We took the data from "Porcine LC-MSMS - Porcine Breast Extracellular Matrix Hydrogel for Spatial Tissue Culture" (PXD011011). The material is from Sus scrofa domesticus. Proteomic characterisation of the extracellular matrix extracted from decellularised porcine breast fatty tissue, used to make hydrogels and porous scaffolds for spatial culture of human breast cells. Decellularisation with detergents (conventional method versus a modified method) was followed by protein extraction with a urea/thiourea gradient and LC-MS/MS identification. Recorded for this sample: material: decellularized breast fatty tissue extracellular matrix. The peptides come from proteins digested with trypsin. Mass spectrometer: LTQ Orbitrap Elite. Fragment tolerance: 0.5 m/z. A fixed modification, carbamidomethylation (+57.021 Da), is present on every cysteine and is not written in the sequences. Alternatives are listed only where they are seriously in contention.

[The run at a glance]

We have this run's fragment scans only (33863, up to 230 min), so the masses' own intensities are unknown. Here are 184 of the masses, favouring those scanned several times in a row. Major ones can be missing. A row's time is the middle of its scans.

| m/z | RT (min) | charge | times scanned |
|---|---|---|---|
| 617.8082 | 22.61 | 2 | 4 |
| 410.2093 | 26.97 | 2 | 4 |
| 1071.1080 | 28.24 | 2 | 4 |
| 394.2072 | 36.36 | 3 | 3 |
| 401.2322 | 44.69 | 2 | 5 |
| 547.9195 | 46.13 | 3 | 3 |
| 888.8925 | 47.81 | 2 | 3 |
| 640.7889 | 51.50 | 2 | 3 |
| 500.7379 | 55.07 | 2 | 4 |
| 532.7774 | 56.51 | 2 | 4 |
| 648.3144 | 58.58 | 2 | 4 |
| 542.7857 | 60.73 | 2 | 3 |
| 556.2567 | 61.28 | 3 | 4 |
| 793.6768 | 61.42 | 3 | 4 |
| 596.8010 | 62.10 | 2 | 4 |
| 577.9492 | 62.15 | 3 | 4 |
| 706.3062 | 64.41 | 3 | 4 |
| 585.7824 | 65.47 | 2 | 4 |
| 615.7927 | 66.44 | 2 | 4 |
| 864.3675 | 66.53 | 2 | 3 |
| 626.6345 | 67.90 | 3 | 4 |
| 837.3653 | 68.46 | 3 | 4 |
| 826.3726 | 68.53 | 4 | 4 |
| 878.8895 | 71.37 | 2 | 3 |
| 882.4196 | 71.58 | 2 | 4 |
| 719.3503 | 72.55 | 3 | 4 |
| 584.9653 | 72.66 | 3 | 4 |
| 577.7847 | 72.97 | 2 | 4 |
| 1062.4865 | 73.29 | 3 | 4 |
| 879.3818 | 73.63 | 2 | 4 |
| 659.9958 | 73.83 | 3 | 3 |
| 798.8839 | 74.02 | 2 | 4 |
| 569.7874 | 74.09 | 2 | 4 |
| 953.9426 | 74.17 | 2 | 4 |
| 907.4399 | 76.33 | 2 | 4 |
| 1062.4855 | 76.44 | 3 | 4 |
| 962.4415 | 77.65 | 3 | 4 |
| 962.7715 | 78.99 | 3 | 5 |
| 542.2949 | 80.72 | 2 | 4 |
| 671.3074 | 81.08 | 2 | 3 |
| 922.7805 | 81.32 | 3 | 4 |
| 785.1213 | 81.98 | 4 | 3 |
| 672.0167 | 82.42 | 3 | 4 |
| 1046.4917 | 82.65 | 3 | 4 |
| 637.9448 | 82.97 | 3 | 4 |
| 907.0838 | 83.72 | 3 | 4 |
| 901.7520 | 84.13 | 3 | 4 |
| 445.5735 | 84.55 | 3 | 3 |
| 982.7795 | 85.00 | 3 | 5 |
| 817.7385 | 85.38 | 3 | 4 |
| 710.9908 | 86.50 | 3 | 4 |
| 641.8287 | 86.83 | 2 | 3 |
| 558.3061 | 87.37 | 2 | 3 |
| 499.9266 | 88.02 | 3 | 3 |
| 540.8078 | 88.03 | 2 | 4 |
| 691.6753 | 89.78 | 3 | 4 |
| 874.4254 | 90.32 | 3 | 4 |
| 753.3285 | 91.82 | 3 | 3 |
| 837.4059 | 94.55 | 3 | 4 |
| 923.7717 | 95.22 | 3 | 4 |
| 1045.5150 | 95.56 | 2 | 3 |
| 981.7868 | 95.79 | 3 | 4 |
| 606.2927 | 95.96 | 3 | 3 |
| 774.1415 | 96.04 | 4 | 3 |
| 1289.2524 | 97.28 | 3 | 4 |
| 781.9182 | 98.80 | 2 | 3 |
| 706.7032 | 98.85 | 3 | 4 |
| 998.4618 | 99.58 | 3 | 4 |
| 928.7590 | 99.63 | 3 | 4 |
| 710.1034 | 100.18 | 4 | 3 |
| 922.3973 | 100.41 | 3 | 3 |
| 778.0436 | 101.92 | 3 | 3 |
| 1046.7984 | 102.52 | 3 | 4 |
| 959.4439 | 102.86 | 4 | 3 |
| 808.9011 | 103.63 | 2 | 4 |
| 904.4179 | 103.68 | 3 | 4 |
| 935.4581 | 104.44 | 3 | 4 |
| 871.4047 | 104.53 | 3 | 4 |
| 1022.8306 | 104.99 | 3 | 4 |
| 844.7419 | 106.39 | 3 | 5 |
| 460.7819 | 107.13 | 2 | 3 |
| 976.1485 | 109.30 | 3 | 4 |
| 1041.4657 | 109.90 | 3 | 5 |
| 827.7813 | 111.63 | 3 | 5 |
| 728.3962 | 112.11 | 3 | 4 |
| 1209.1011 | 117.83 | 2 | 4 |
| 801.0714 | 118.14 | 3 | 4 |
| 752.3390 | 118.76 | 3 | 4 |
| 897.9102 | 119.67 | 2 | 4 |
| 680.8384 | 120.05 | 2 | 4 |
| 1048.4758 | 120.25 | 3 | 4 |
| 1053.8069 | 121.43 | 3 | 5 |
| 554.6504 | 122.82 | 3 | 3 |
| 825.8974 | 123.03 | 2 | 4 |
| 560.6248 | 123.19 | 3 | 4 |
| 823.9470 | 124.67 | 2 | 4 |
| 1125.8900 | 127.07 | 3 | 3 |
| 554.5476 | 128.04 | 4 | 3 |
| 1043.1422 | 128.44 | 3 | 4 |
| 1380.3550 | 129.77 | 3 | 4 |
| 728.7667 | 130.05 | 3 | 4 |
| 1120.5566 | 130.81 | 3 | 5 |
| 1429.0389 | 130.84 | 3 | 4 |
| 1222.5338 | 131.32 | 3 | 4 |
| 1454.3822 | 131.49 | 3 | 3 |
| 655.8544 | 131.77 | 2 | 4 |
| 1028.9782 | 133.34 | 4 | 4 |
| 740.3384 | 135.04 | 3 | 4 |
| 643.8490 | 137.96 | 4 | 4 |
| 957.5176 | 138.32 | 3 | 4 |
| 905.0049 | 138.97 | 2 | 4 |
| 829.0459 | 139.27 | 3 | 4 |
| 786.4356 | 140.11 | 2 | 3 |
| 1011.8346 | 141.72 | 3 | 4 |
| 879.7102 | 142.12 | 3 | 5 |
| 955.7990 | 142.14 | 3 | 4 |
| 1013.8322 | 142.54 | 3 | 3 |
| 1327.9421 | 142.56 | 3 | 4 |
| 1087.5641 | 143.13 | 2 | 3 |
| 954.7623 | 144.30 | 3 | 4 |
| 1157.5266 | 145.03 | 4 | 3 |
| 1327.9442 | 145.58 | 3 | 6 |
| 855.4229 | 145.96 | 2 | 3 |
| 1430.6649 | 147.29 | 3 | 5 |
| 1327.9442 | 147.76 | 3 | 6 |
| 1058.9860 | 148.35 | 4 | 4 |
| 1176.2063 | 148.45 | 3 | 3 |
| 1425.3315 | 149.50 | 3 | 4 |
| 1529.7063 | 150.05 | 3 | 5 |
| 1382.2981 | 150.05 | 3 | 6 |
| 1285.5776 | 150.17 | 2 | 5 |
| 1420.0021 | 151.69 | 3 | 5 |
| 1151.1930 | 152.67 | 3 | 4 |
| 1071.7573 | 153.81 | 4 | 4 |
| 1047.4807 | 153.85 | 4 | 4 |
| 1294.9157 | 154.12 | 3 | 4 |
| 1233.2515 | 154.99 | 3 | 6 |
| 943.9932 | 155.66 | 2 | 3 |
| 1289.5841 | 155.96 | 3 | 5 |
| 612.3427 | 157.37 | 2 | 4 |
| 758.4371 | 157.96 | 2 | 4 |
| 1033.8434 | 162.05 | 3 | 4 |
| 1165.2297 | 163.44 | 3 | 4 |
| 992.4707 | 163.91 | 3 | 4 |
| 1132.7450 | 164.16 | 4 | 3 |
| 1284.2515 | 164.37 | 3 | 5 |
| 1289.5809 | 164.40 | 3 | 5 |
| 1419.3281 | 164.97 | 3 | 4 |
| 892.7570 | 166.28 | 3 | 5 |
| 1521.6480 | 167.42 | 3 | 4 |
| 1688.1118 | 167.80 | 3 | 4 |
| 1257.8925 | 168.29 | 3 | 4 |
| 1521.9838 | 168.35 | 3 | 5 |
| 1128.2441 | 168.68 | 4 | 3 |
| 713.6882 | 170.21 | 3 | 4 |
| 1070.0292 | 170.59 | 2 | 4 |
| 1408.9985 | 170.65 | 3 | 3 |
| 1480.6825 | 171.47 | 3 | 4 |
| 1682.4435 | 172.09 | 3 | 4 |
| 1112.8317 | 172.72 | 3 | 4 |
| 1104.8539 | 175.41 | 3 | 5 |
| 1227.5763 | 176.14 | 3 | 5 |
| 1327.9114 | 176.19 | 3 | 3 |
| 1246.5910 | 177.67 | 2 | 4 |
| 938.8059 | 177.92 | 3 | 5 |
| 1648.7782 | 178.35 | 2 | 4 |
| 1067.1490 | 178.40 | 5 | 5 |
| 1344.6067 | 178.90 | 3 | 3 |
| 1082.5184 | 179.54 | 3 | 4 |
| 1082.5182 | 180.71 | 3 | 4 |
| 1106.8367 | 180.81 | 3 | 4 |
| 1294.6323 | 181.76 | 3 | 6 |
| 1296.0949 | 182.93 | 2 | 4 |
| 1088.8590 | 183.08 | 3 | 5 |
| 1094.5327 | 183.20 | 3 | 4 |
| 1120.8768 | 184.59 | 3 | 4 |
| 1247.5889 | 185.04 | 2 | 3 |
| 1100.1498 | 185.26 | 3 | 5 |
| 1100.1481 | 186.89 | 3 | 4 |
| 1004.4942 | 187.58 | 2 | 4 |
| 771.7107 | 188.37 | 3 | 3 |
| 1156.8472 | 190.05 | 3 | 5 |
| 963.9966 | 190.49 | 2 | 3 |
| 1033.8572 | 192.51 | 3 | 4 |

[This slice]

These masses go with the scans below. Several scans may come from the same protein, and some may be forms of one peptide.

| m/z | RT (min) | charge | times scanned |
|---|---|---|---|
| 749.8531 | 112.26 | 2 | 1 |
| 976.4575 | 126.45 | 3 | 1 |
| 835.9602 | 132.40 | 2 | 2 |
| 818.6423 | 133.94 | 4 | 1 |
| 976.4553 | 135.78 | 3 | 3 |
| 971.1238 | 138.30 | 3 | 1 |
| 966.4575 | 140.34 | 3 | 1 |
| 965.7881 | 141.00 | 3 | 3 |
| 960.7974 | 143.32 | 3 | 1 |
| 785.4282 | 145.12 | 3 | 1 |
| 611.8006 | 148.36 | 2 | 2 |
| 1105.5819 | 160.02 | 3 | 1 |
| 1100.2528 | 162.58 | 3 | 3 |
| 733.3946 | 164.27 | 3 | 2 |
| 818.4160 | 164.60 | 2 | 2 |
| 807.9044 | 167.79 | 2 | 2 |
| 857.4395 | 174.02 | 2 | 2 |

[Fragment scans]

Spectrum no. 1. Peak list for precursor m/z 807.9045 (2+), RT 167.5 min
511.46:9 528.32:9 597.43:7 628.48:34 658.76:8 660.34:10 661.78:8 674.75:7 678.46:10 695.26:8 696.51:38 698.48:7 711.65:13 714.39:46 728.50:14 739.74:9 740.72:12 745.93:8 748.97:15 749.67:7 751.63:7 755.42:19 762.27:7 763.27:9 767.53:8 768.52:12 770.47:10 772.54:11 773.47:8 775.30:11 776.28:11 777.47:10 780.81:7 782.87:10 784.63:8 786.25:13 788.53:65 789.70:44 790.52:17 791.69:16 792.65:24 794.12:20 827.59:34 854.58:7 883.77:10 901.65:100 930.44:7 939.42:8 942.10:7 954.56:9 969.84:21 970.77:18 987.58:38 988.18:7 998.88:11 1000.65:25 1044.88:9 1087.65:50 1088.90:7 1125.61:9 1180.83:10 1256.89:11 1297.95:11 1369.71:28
Explained peaks: 628.48 (y6), 788.53 (y7), 901.65 (y8), 1000.65 (y9), 1087.65 (y10), 1297.95 (y12), 528.32 (b5), 714.39 (b7), 827.59 (b8), 987.58 (b9), 1369.71 (b13), 770.47 (y7-18), 597.43 (b6-18), 696.51 (b7-18)
Peptide call: DTTPLSVLCGPDIQV [0.99]

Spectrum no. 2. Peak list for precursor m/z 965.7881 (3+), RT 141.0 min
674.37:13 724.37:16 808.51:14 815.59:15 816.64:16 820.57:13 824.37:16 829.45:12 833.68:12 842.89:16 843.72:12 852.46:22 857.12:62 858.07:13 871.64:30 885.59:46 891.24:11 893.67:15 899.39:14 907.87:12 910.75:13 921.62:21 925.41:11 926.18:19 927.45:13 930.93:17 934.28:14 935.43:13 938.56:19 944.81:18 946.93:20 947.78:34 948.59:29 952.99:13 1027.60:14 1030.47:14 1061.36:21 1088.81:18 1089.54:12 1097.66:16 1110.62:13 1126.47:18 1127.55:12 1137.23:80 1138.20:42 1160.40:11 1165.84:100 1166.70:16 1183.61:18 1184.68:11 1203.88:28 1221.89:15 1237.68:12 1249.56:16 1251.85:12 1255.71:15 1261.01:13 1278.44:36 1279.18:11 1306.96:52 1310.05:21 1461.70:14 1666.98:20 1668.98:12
Explained peaks: 1249.56 (y10), 1461.70 (y12), 808.51 (y14(2+)), 857.12 (y15(2+)), 885.59 (y16(2+)), 1088.81 (y20(2+)), 1137.23 (y21(2+)), 1165.84 (y22(2+)), 1278.44 (y24(2+)), 1306.96 (y25(2+)), 871.64 (y25(3+)), 1027.60 (b11), 1126.47 (b12), 1183.61 (b13), 824.37 (b18(2+)), 1089.54 (b22(2+)), 1203.88 (b24(2+)), 1310.05 (b26(2+)), 1127.55 (b12 13C), 1184.68 (b13 13C)
Peptide call: GPEGPQGPP[Oxidation]GHVGPPGPDECEILDIVMK [0.70]

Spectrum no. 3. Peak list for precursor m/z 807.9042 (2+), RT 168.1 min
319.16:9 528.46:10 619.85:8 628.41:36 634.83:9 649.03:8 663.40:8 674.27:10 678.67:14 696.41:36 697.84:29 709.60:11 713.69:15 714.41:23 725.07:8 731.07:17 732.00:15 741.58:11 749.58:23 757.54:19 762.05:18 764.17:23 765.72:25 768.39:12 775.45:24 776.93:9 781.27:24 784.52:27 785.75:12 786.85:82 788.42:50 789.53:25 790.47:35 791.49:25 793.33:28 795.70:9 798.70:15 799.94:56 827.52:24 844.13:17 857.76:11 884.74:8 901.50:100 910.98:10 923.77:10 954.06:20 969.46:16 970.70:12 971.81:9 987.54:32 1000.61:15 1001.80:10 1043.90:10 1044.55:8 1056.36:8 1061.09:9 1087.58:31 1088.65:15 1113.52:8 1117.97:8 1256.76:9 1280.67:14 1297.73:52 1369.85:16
Same precursor as scan 1. Shared peaks include scan 1's b9, b13, y6, y7, y8, y9, y10 and y12.
Explained peaks: 628.41 (y6), 788.42 (y7), 901.50 (y8), 1000.61 (y9), 1087.58 (y10), 1297.73 (y12), 528.46 (b5), 714.41 (b7), 827.52 (b8), 987.54 (b9), 1044.55 (b10), 1256.76 (b12), 1369.85 (b13), 1280.67 (y12-17), 696.41 (b7-18), 969.46 (b9-18), 789.53 (y7 13C), 1001.80 (y9 13C), 1088.65 (y10 13C)
Peptide call: DTTPLSVLCGPDIQV [0.99]

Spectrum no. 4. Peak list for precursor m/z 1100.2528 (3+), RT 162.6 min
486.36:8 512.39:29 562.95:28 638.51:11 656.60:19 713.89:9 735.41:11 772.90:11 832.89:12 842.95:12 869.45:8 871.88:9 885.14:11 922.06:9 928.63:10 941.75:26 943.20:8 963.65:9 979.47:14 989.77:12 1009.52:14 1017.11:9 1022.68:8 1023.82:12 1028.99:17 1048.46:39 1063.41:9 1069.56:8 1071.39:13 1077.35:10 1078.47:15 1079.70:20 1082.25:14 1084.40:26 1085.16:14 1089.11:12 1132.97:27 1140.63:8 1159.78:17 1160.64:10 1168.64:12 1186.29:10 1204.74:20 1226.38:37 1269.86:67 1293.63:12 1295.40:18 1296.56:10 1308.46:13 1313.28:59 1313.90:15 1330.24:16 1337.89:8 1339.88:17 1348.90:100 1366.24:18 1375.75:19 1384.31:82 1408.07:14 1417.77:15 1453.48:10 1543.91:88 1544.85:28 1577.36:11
Explained peaks: 869.45 (y8), 1023.82 (y10), 512.39 (y10(2+)), 562.95 (y11(2+)), 885.14 (y17(2+)), 941.75 (y18(2+)), 1048.46 (y20(2+)), 1168.64 (y22(2+)), 1226.38 (y23(2+)), 1269.86 (y24(2+)), 1313.28 (y25(2+)), 1348.90 (y26(2+)), 1384.31 (y27(2+)), 1204.74 (b12), 1417.77 (b14), 1293.63 (b25(2+))
Peptide call: DVFGLAASSDQLNVISCQGLVTPGRPGISLVK [0.90]

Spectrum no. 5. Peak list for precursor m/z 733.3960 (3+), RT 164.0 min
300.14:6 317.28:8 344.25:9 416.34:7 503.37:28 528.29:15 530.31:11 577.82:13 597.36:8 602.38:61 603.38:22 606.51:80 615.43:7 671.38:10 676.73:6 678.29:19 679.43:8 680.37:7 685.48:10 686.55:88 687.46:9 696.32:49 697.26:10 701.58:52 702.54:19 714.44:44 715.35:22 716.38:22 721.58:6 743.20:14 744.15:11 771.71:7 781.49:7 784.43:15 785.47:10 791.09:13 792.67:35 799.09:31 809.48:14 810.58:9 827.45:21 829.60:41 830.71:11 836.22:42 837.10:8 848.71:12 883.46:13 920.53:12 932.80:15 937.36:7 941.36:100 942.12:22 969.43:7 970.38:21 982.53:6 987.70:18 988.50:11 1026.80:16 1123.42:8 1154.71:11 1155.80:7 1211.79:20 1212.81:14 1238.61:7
Relative to scan 1, this peptide measures about 583.37 Da heavier. Shared peaks include that scan's b5, b7 and b8. Moved by the same mass: scan 1's y6 to 1211.79 (y12 here).
Explained peaks: 317.28 (y3), 416.34 (y4), 503.37 (y5), 602.38 (y6), 701.58 (y7), 829.60 (y8), 1154.71 (y11), 577.82 (y11(2+)), 1211.79 (y12), 606.51 (y12(2+)), 686.55 (y13(2+)), 743.20 (y14(2+)), 792.67 (y15(2+)), 836.22 (y16(2+)), 528.29 (b5), 615.43 (b6), 714.44 (b7), 827.45 (b8), 685.48 (b13(2+)), 799.09 (b15(2+)), 848.71 (b16(2+)), 970.38 (b19(2+)), 1026.80 (b20(2+)), 982.53 (y19-18(2+)), 300.14 (b3-18), 696.32 (b7-18), 809.48 (b8-18), 969.43 (b9-18), 1238.61 (b12-18), 597.36 (b6-18 or y12-18(2+)), 941.36 (y18(2+) or b18(2+)), 603.38 (y6 13C), 697.26 (b7-18 13C), 702.54 (y7 13C), 715.35 (b7 13C), 810.58 (b8-18 13C), 830.71 (y8 13C), 1155.80 (y11 13C), 1212.81 (y12 13C)
Peptide call: DTTPLSVLCGPDIQVVSVGIK [0.99]

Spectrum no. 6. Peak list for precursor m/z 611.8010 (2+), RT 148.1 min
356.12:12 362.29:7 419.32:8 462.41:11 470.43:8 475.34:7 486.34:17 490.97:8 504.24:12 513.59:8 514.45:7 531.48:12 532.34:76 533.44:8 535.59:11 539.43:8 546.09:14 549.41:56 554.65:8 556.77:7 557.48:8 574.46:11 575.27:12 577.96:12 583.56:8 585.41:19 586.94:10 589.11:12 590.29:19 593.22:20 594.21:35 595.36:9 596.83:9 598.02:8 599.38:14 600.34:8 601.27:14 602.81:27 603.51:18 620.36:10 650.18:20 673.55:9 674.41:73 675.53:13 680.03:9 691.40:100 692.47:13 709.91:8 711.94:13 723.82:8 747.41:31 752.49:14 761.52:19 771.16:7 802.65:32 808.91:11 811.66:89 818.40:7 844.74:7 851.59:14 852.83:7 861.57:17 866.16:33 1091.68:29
Explained peaks: 462.41 (y4), 549.41 (y5), 620.36 (y6), 691.40 (y7), 861.57 (y9), 362.29 (b3), 419.32 (b4), 532.34 (b5), 674.41 (b7), 761.52 (b8), 1091.68 (b11), 585.41 (b6-18), 602.81 (p-18(2+)), 533.44 (b5 13C), 675.53 (b7 13C), 692.47 (y7 13C)
Peptide call: DVFGLAASSDQL [0.99]

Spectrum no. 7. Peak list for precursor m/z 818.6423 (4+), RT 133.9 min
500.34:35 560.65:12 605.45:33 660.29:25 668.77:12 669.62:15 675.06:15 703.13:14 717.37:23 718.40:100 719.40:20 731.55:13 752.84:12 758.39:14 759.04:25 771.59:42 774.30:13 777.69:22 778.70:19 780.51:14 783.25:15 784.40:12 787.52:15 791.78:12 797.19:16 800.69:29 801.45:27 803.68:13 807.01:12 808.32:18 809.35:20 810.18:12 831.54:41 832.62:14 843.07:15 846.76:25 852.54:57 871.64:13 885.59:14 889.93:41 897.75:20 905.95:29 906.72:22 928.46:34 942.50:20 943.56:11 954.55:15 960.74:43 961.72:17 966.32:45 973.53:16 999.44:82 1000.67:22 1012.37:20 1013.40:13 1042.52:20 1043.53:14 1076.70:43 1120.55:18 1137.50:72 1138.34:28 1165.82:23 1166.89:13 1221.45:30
Explained peaks: no ion series assigned
Peptide call: not identified

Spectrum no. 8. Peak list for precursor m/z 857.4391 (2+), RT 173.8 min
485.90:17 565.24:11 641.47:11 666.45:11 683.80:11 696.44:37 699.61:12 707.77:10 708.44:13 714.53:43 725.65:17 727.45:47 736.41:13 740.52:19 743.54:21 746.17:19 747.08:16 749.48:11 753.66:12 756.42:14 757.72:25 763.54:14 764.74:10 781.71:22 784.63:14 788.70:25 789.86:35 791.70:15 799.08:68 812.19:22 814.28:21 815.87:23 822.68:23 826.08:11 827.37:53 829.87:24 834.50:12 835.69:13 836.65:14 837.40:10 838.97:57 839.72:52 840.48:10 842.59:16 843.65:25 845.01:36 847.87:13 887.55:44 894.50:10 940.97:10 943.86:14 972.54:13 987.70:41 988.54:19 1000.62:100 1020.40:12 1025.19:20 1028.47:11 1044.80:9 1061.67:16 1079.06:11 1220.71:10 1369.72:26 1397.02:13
Compared with scan 1, the neutral mass is about 99.07 Da heavier. Recurring here: scan 1's b7, b9 and b13. Shifted by that mass: that scan's y6 to 727.45 (y7 here), y7 to 887.55 (y8 here), y8 to 1000.62 (y9 here).
Explained peaks: 727.45 (y7), 887.55 (y8), 1000.62 (y9), 714.53 (b7), 987.70 (b9), 1369.72 (b13), 696.44 (b7-18), 988.54 (b9 13C)
Peptide call: DTTPLSVLCGPDIQVV [0.75]

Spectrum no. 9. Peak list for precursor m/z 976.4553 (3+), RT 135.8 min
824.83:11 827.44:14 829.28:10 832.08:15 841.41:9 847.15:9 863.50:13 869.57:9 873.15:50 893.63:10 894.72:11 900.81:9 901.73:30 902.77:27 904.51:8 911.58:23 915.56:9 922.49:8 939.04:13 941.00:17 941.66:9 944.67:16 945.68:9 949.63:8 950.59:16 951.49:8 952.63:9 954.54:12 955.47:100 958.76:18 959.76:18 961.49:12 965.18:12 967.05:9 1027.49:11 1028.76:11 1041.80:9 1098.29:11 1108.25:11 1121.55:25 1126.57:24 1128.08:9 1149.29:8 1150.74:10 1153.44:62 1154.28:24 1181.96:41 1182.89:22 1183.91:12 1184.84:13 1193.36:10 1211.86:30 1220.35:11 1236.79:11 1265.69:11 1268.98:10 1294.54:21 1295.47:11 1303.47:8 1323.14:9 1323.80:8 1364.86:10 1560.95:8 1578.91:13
Explained peaks: 1265.69 (y10), 873.15 (y15(2+)), 901.73 (y16(2+)), 1153.44 (y21(2+)), 1181.96 (y22(2+)), 1027.49 (b11), 1126.57 (b12), 832.08 (b18(2+)), 1211.86 (b24(2+))
Peptide call: GPEGPQGPP[Oxidation]GHVGPP[Oxidation]GPDECEILDIVM[Oxidation]K [0.30]

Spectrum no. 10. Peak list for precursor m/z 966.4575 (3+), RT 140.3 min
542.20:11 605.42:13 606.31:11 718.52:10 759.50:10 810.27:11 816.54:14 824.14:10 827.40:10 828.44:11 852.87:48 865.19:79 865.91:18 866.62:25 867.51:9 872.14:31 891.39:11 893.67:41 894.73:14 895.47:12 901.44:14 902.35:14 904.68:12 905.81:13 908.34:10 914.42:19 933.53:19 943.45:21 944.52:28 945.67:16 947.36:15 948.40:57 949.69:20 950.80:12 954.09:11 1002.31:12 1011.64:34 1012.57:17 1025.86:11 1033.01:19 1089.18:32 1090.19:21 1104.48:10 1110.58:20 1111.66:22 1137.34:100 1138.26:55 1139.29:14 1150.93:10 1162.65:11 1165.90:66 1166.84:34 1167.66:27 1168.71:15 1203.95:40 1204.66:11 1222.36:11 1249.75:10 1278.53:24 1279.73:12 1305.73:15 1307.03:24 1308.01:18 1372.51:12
Explained peaks: 605.42 (y5), 718.52 (y6), 1249.75 (y10), 816.54 (y14(2+)), 865.19 (y15(2+)), 893.67 (y16(2+)), 1137.34 (y21(2+)), 1165.90 (y22(2+)), 1278.53 (y24(2+)), 852.87 (y24(3+)), 1307.03 (y25(2+)), 1110.58 (b12), 824.14 (b18(2+)), 1033.01 (b21(2+)), 1203.95 (b24(2+)), 1011.64 (b11 or y18(2+))
Peptide call: GPEGPQGPPGHVGPP[Oxidation]GPDECEILDIVMK via the M+2 peak [0.55]

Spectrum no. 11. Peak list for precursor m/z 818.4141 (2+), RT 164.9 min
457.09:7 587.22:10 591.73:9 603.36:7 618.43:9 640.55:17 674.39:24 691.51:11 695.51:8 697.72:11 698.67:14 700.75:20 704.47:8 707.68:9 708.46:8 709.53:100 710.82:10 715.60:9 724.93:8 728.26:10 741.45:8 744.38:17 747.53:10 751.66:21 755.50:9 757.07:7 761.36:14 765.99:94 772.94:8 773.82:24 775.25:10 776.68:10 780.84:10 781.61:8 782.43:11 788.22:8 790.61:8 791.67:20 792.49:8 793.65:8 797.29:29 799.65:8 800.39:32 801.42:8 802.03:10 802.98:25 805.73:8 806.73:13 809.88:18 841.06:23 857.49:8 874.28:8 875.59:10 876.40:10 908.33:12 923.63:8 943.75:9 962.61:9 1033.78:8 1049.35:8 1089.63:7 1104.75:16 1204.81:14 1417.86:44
Compared with scan 6, the neutral mass is about 413.23 Da heavier. The peaks in common include that scan's b7 and b8. Moved by the same mass: that scan's y4 to 875.59 (y8 here), y5 to 962.61 (y9 here), y6 to 1033.78 (y10 here), y7 to 1104.75 (y11 here).
Explained peaks: 875.59 (y8), 962.61 (y9), 1033.78 (y10), 1104.75 (y11), 603.36 (b6), 674.39 (b7), 761.36 (b8), 1204.81 (b12), 1417.86 (b14), 857.49 (y8-18), 809.88 (p-18(2+))
Peptide call: DVFGLAASSDQLNVIS [0.90]

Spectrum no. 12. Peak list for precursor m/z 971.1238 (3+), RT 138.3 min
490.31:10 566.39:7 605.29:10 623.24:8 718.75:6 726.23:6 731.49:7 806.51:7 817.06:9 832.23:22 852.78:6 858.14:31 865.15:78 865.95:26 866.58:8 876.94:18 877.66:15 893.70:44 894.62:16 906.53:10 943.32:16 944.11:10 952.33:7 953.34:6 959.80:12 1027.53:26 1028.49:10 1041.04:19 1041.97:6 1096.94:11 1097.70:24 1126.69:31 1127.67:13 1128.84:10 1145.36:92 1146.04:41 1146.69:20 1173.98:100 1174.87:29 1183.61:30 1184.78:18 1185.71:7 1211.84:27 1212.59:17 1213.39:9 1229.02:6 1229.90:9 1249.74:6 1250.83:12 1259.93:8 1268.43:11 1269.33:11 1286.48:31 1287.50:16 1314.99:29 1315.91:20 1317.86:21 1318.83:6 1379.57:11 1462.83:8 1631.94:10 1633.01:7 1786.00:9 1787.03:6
Explained peaks: 490.31 (y4), 605.29 (y5), 1249.74 (y10), 1631.94 (y14), 865.15 (y15(2+)), 1786.00 (y16), 893.70 (y16(2+)), 943.32 (y17(2+)), 1096.94 (y20(2+)), 1145.36 (y21(2+)), 1173.98 (y22(2+)), 1286.48 (y24(2+)), 858.14 (y24(3+)), 1314.99 (y25(2+)), 876.94 (y25(3+)), 1379.57 (y26(2+)), 952.33 (y27(3+)), 566.39 (b6), 623.24 (b7), 1027.53 (b11), 1126.69 (b12), 1183.61 (b13), 726.23 (b16(2+)), 832.23 (b18(2+)), 1041.04 (b21(2+)), 1097.70 (b22(2+)), 1211.84 (b24(2+)), 1268.43 (b25(2+)), 1317.86 (b26(2+)), 1028.49 (b11 13C), 1127.67 (b12 13C), 1184.78 (b13 13C), 1633.01 (y14 13C), 1787.03 (y16 13C)
Peptide call: GPEGPQGPP[Oxidation]GHVGPP[Oxidation]GPDECEILDIVMK [0.65]

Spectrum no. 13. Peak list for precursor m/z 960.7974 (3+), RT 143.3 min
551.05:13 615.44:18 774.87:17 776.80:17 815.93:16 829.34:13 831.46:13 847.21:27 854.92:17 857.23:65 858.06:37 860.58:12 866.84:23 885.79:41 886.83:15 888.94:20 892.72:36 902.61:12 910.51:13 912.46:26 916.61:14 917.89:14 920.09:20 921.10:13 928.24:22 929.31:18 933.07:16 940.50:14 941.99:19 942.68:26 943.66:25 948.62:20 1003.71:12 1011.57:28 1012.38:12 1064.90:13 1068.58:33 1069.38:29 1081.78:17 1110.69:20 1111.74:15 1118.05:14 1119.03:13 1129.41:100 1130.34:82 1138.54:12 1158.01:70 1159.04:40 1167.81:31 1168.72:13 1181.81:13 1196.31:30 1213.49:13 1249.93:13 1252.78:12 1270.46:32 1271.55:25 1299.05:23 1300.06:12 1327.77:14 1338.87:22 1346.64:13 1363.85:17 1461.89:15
Explained peaks: 831.46 (y7), 1249.93 (y10), 1461.89 (y12), 857.23 (y15(2+)), 885.79 (y16(2+)), 1003.71 (y18(2+)), 1129.41 (y21(2+)), 1158.01 (y22(2+)), 1270.46 (y24(2+)), 1299.05 (y25(2+)), 1011.57 (b11), 1110.69 (b12), 1167.81 (b13), 815.93 (b18(2+)), 1081.78 (b22(2+)), 942.68 (y8-18), 1012.38 (b11 13C), 1111.74 (b12 13C), 1168.72 (b13 13C)
Peptide call: GPEGPQGPPGHVGPPGPDECEILDIVMK via the M+1 peak [0.70] or GPEGPQ[Deamidated]GPPGHVGPPGPDECEILDIVMK [0.05]
A deamidated peptide is hard to tell from a heavier isotope of the unmodified one.

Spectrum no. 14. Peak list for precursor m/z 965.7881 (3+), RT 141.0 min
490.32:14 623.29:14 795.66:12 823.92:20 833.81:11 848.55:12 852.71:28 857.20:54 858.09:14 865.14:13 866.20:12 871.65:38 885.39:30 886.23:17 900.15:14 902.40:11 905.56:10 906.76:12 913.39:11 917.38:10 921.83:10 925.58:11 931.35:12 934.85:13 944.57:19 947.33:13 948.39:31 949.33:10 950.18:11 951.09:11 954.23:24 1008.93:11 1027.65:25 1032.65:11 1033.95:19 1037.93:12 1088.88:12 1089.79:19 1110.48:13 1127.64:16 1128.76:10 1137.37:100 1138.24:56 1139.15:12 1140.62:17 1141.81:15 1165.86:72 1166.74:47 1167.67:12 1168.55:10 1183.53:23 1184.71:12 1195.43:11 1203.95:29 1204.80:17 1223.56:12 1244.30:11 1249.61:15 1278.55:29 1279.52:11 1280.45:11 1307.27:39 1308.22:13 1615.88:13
Explained peaks: 490.32 (y4), 1249.61 (y10), 1615.88 (y14), 857.20 (y15(2+)), 885.39 (y16(2+)), 934.85 (y17(2+)), 1088.88 (y20(2+)), 1137.37 (y21(2+)), 1165.86 (y22(2+)), 1278.55 (y24(2+)), 852.71 (y24(3+)), 871.65 (y25(3+)), 623.29 (b7), 1027.65 (b11), 1183.53 (b13), 823.92 (b18(2+)), 1089.79 (b22(2+)), 1203.95 (b24(2+)), 1184.71 (b13 13C)
Peptide call: GPEGPQGPP[Oxidation]GHVGPPGPDECEILDIVMK [0.35]

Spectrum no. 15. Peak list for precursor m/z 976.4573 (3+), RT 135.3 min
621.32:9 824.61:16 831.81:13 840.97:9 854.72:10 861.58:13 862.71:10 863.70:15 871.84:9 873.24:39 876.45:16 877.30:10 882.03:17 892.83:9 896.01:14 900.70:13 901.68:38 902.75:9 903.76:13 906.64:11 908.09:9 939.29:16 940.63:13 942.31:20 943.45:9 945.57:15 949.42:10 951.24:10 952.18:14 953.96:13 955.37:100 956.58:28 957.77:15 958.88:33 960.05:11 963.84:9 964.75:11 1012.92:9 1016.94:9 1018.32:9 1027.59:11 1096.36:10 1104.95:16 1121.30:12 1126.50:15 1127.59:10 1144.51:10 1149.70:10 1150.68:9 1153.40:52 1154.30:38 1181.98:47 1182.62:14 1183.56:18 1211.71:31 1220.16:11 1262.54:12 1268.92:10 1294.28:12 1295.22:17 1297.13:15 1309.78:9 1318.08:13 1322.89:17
Explained peaks: 621.32 (y5), 824.61 (y14(2+)), 873.24 (y15(2+)), 901.68 (y16(2+)), 951.24 (y17(2+)), 1153.40 (y21(2+)), 1181.98 (y22(2+)), 1294.28 (y24(2+)), 1322.89 (y25(2+)), 1027.59 (b11), 1126.50 (b12), 1183.56 (b13), 831.81 (b18(2+)), 1211.71 (b24(2+)), 1127.59 (b12 13C)
Peptide call: GPEGPQGPP[Oxidation]GHVGPP[Oxidation]GPDECEILDIVM[Oxidation]K [0.60] or GPEGPQGP[Oxidation]PGHVGPP[Oxidation]GPDECEILDIVM[Oxidation]K [0.05]
Localization is not certain.

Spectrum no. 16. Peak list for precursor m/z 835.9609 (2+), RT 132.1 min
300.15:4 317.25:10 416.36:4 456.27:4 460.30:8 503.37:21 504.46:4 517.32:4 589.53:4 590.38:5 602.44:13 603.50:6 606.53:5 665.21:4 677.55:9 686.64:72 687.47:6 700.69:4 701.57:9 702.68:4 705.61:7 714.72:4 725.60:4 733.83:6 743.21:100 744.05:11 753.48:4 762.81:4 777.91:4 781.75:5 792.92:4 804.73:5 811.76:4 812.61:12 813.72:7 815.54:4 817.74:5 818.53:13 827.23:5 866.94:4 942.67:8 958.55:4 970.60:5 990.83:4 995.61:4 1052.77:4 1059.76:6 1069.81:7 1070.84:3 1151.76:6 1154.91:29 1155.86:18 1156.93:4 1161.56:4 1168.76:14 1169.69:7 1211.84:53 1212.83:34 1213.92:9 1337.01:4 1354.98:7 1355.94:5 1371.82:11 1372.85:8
Against scan 5, this peptide measures about 527.26 Da lighter. The peaks in common include that scan's y5, y6, y7, y11, y12, y12(2+), y13(2+) and y14(2+).
Explained peaks: 317.25 (y3), 416.36 (y4), 503.37 (y5), 602.44 (y6), 701.57 (y7), 942.67 (y9), 1154.91 (y11), 1211.84 (y12), 606.53 (y12(2+)), 1371.82 (y13), 686.64 (y13(2+)), 743.21 (y14(2+)), 460.30 (b4), 517.32 (b5), 970.60 (b9), 1168.76 (b11), 812.61 (y8-17), 677.55 (y13-18(2+)), 1151.76 (b11-17), 827.23 (p-18(2+)), 504.46 (y5 13C), 603.50 (y6 13C), 702.68 (y7 13C), 813.72 (y8-17 13C), 1155.86 (y11 13C), 1169.69 (b11 13C), 1212.83 (y12 13C), 1372.85 (y13 13C)
Peptide call: SVLCGPDIQVVSVGIK [0.99]

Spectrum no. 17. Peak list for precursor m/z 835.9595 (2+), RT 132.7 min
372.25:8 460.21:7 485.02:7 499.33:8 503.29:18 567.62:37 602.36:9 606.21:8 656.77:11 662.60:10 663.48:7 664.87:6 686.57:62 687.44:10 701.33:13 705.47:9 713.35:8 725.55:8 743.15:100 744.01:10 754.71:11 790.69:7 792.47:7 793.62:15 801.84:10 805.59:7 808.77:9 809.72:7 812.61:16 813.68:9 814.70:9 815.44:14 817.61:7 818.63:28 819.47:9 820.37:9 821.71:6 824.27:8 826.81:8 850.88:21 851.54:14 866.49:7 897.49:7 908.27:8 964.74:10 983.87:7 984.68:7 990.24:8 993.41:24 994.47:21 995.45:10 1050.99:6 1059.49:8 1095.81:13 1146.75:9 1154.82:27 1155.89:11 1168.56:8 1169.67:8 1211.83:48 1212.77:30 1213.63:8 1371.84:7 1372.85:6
Same precursor as scan 16. Recurring here: that scan's b11, y5, y6, y11, y12, y13, y13(2+) and y14(2+).
Explained peaks: 503.29 (y5), 602.36 (y6), 1154.82 (y11), 1211.83 (y12), 1371.84 (y13), 686.57 (y13(2+)), 743.15 (y14(2+)), 792.47 (y15(2+)), 460.21 (b4), 1168.56 (b11), 812.61 (y8-17), 499.33 (b5-18), 824.27 (b8-18), 701.33 (a7 or y7), 813.68 (y8-17 13C), 1155.89 (y11 13C), 1212.77 (y12 13C), 1372.85 (y13 13C)
Peptide call: SVLCGPDIQVVSVGIK [0.99]

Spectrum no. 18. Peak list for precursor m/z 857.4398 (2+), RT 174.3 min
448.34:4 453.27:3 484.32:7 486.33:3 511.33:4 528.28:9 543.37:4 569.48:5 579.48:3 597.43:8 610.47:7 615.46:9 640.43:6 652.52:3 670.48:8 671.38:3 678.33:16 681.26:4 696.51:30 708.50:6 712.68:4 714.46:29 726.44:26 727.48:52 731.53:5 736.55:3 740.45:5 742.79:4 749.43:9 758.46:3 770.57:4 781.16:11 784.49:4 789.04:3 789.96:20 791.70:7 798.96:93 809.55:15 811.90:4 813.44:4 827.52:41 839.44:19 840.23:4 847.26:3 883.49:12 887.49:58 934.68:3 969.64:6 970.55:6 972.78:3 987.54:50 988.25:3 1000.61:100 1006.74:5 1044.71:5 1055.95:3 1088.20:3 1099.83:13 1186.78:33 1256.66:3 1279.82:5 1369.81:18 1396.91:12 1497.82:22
Relative to scan 1, this peptide measures about 99.07 Da heavier. Recurring here: that scan's b5, b7, b8, b9 and b13. Moved by the same mass: scan 1's y6 to 727.48 (y7 here), y7 to 887.49 (y8 here), y8 to 1000.61 (y9 here), y9 to 1099.83 (y10 here), y10 to 1186.78 (y11 here).
Explained peaks: 670.48 (y6), 727.48 (y7), 887.49 (y8), 1000.61 (y9), 1099.83 (y10), 1186.78 (y11), 1396.91 (y13), 528.28 (b5), 615.46 (b6), 714.46 (b7), 827.52 (b8), 987.54 (b9), 1044.71 (b10), 1256.66 (b12), 1369.81 (b13), 652.52 (y6-18), 511.33 (b5-17), 597.43 (b6-18), 696.51 (b7-18), 809.55 (b8-18), 969.64 (b9-18), 1497.82 (b14 or y14), 671.38 (y6 13C)
Peptide call: DTTPLSVLCGPDIQVV [0.99]

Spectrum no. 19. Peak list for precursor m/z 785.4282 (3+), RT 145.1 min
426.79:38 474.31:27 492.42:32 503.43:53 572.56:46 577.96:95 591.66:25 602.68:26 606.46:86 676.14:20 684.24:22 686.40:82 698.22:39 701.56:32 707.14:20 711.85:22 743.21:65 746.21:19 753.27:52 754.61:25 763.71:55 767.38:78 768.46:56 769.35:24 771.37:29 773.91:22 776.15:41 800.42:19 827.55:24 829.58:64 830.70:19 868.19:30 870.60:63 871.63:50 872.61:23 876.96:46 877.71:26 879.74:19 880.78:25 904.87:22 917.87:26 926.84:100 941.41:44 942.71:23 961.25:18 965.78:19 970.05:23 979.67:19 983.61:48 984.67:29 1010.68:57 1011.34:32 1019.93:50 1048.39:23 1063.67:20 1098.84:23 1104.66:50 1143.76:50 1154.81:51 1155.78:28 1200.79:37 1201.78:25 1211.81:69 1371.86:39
Against scan 5, this peptide measures about 156.10 Da heavier. Shared peaks include scan 5's y7, y8, y11, y11(2+), y12, y12(2+), y13(2+) and y14(2+). Moved by the same mass, divided by the ion's charge: scan 5's b6 to 771.37 (b7 here), b7 to 870.60 (b8 here), b8 to 983.61 (b9 here), b13(2+) to 763.71 (b14(2+) here), b15(2+) to 876.96 (b16(2+) here).
Explained peaks: 503.43 (y5), 701.56 (y7), 829.58 (y8), 942.71 (y9), 1154.81 (y11), 577.96 (y11(2+)), 1211.81 (y12), 606.46 (y12(2+)), 1371.86 (y13), 686.40 (y13(2+)), 743.21 (y14(2+)), 941.41 (y18(2+)), 474.31 (b4), 771.37 (b7), 870.60 (b8), 983.61 (b9), 492.42 (b9(2+)), 1143.76 (b10), 572.56 (b10(2+)), 1200.79 (b11), 707.14 (b13(2+)), 763.71 (b14(2+)), 876.96 (b16(2+)), 926.84 (b17(2+)), 970.05 (b18(2+)), 1019.93 (b19(2+)), 1048.39 (b20(2+)), 1104.66 (b21(2+)), 868.19 (b16-18(2+)), 961.25 (b18-18(2+)), 830.70 (y8 13C), 984.67 (b9 13C), 1155.78 (y11 13C), 1201.78 (b11 13C)
Peptide call: RDTTPLSVLCGPDIQVVSVGIK [0.99]

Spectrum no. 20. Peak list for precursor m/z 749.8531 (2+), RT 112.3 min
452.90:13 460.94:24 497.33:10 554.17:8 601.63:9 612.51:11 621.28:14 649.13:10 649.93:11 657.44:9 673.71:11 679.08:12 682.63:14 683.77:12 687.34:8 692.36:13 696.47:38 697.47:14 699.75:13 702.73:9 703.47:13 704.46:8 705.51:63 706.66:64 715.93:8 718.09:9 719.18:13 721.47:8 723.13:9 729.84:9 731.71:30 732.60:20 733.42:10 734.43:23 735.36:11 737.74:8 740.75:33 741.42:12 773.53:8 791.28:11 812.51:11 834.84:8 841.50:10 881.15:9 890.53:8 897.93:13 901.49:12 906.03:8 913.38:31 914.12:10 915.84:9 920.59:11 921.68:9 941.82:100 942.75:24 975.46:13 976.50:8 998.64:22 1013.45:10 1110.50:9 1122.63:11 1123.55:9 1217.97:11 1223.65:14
Explained peaks: 703.47 (b5), 975.46 (b9), 1122.63 (b10), 1223.65 (b11), 705.51 (b13(2+)), 721.47 (y8-18), 740.75 (p-18(2+)), 976.50 (b9 13C), 1123.55 (b10 13C)
Peptide call: KLQWM[Oxidation]GGGTFTGEA [0.40] or KLQW[Oxidation]MGGGTFTGEA [0.15]
Localization is not certain.

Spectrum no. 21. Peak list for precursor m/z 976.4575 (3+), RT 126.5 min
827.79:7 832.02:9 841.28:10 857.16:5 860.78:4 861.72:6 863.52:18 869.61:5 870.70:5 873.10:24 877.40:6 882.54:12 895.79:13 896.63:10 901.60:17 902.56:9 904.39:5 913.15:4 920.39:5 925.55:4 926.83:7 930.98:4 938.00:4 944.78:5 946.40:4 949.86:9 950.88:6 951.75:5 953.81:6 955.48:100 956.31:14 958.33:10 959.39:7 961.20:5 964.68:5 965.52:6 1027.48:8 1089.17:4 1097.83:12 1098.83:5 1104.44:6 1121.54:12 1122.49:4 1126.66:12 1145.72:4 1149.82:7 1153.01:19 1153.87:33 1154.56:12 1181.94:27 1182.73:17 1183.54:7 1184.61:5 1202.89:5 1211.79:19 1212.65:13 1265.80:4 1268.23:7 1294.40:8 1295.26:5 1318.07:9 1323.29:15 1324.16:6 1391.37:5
Explained peaks: 873.10 (y15(2+)), 901.60 (y16(2+)), 1153.01 (y21(2+)), 1181.94 (y22(2+)), 1294.40 (y24(2+)), 1027.48 (b11), 1126.66 (b12), 832.02 (b18(2+)), 1097.83 (b22(2+)), 1153.87 (b23(2+)), 1211.79 (b24(2+)), 1318.07 (b26(2+))
Peptide call: GPEGPQGPP[Oxidation]GHVGPP[Oxidation]GPDECEILDIVM[Oxidation]K [0.60]

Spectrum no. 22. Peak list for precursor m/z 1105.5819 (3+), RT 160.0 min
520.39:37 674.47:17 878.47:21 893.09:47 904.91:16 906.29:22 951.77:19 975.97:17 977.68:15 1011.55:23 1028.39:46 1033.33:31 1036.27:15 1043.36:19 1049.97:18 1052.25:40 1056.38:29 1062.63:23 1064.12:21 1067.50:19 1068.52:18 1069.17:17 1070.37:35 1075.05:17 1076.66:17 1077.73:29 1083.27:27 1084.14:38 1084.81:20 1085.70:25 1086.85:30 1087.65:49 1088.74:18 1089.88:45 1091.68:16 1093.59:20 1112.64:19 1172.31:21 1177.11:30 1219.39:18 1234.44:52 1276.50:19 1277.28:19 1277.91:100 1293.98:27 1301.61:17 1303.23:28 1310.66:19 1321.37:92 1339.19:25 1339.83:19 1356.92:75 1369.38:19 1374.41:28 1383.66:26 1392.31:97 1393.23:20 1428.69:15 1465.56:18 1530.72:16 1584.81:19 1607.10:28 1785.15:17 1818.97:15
Explained peaks: 520.39 (y10(2+)), 1785.15 (y17), 893.09 (y17(2+)), 1056.38 (y20(2+)), 1112.64 (y21(2+)), 1177.11 (y22(2+)), 1234.44 (y23(2+)), 1277.91 (y24(2+)), 1321.37 (y25(2+)), 1356.92 (y26(2+)), 904.91 (y26(3+)), 1392.31 (y27(2+)), 1067.50 (y31(3+)), 674.47 (b7), 1091.68 (b11), 1530.72 (b15), 1293.98 (b25(2+)), 1584.81 (b31(2+)), 1301.61 (b13-17)
Peptide call: DVFGLAASSDQLNVISCQGLVTPGRP[Oxidation]GISLVK [0.20] or DVFGLAASSDQLNVISCQGLVTP[Oxidation]GRPGISLVK [0.15]
Localization is not certain.

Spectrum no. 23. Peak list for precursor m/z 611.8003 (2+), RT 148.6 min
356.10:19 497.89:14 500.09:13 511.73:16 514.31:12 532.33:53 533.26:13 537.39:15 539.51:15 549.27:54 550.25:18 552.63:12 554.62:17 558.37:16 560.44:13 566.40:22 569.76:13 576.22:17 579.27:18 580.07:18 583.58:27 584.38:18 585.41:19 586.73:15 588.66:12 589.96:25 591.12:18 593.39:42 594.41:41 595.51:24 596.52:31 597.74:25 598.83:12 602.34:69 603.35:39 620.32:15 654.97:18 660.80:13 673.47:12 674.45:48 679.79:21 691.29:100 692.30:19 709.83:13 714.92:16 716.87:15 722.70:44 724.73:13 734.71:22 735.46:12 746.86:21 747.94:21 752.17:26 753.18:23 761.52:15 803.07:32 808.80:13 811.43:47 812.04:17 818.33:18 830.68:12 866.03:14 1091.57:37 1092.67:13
Same precursor as scan 6. Recurring here: scan 6's b5, b7, b8, b11, y5, y6 and y7.
Explained peaks: 549.27 (y5), 620.32 (y6), 691.29 (y7), 532.33 (b5), 674.45 (b7), 761.52 (b8), 1091.57 (b11), 514.31 (b5-18), 585.41 (b6-18), 533.26 (b5 13C), 550.25 (y5 13C), 692.30 (y7 13C), 1092.67 (b11 13C)
Peptide call: DVFGLAASSDQL [0.85]

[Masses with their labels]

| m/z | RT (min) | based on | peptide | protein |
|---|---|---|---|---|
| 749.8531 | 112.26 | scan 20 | KLQWM[Oxidation]GGGTFTGEA (only a guess) | Collagen alpha-1(VI) chain (A0A8D1S3E5), if the peptide is right |
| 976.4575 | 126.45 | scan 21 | GPEGPQGPP[Oxidation]GHVGPP[Oxidation]GPDECEILDIVM[Oxidation]K (uncertain) | Collagen alpha-1(VI) chain (A0A8D1S3E5), if the peptide is right |
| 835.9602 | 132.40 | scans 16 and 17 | SVLCGPDIQVVSVGIK | Collagen alpha-1(VI) chain (A0A8D1S3E5) |
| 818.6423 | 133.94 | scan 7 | no label | - |
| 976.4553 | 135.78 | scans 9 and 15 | GPEGPQGPP[Oxidation]GHVGPP[Oxidation]GPDECEILDIVM[Oxidation]K (uncertain) | Collagen alpha-1(VI) chain (A0A8D1S3E5), if the peptide is right |
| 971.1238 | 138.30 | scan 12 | GPEGPQGPP[Oxidation]GHVGPP[Oxidation]GPDECEILDIVMK (uncertain) | Collagen alpha-1(VI) chain (A0A8D1S3E5), if the peptide is right |
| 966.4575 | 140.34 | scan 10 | GPEGPQGPPGHVGPP[Oxidation]GPDECEILDIVMK via the M+2 peak (uncertain) | Collagen alpha-1(VI) chain (A0A8D1S3E5), if the peptide is right |
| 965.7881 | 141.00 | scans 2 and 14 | GPEGPQGPP[Oxidation]GHVGPPGPDECEILDIVMK (uncertain) | Collagen alpha-1(VI) chain (A0A8D1S3E5), if the peptide is right |
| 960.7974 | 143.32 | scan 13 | GPEGPQGPPGHVGPPGPDECEILDIVMK via the M+1 peak (uncertain) | Collagen alpha-1(VI) chain (A0A8D1S3E5), if the peptide is right |
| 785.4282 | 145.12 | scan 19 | RDTTPLSVLCGPDIQVVSVGIK | Collagen alpha-1(VI) chain (A0A8D1S3E5) |
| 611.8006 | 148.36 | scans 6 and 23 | DVFGLAASSDQL | Collagen alpha-1(VI) chain (A0A8D1S3E5) |
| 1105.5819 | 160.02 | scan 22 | DVFGLAASSDQLNVISCQGLVTPGRP[Oxidation]GISLVK (only a guess) | Collagen alpha-1(VI) chain (A0A8D1S3E5), if the peptide is right |
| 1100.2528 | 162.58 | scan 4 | DVFGLAASSDQLNVISCQGLVTPGRPGISLVK | Collagen alpha-1(VI) chain (A0A8D1S3E5) |
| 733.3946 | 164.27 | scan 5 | DTTPLSVLCGPDIQVVSVGIK | Collagen alpha-1(VI) chain (A0A8D1S3E5) |
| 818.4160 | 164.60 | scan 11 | DVFGLAASSDQLNVIS | Collagen alpha-1(VI) chain (A0A8D1S3E5) |
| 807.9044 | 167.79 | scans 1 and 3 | DTTPLSVLCGPDIQV | Collagen alpha-1(VI) chain (A0A8D1S3E5) |
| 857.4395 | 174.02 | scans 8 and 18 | DTTPLSVLCGPDIQVV | Collagen alpha-1(VI) chain (A0A8D1S3E5) |

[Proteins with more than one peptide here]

- Scans 1, 3, 4, 5, 6, 11, 16, 17, 18, 19 and 23: 8 peptides of Collagen alpha-1(VI) chain (LOC100623720, A0A8D1S3E5). These scans cover residues 736-789 of its 1027 residues. Scans 2, 8, 9, 10, 12, 13, 14, 15, 20, 21 and 22 may belong here too.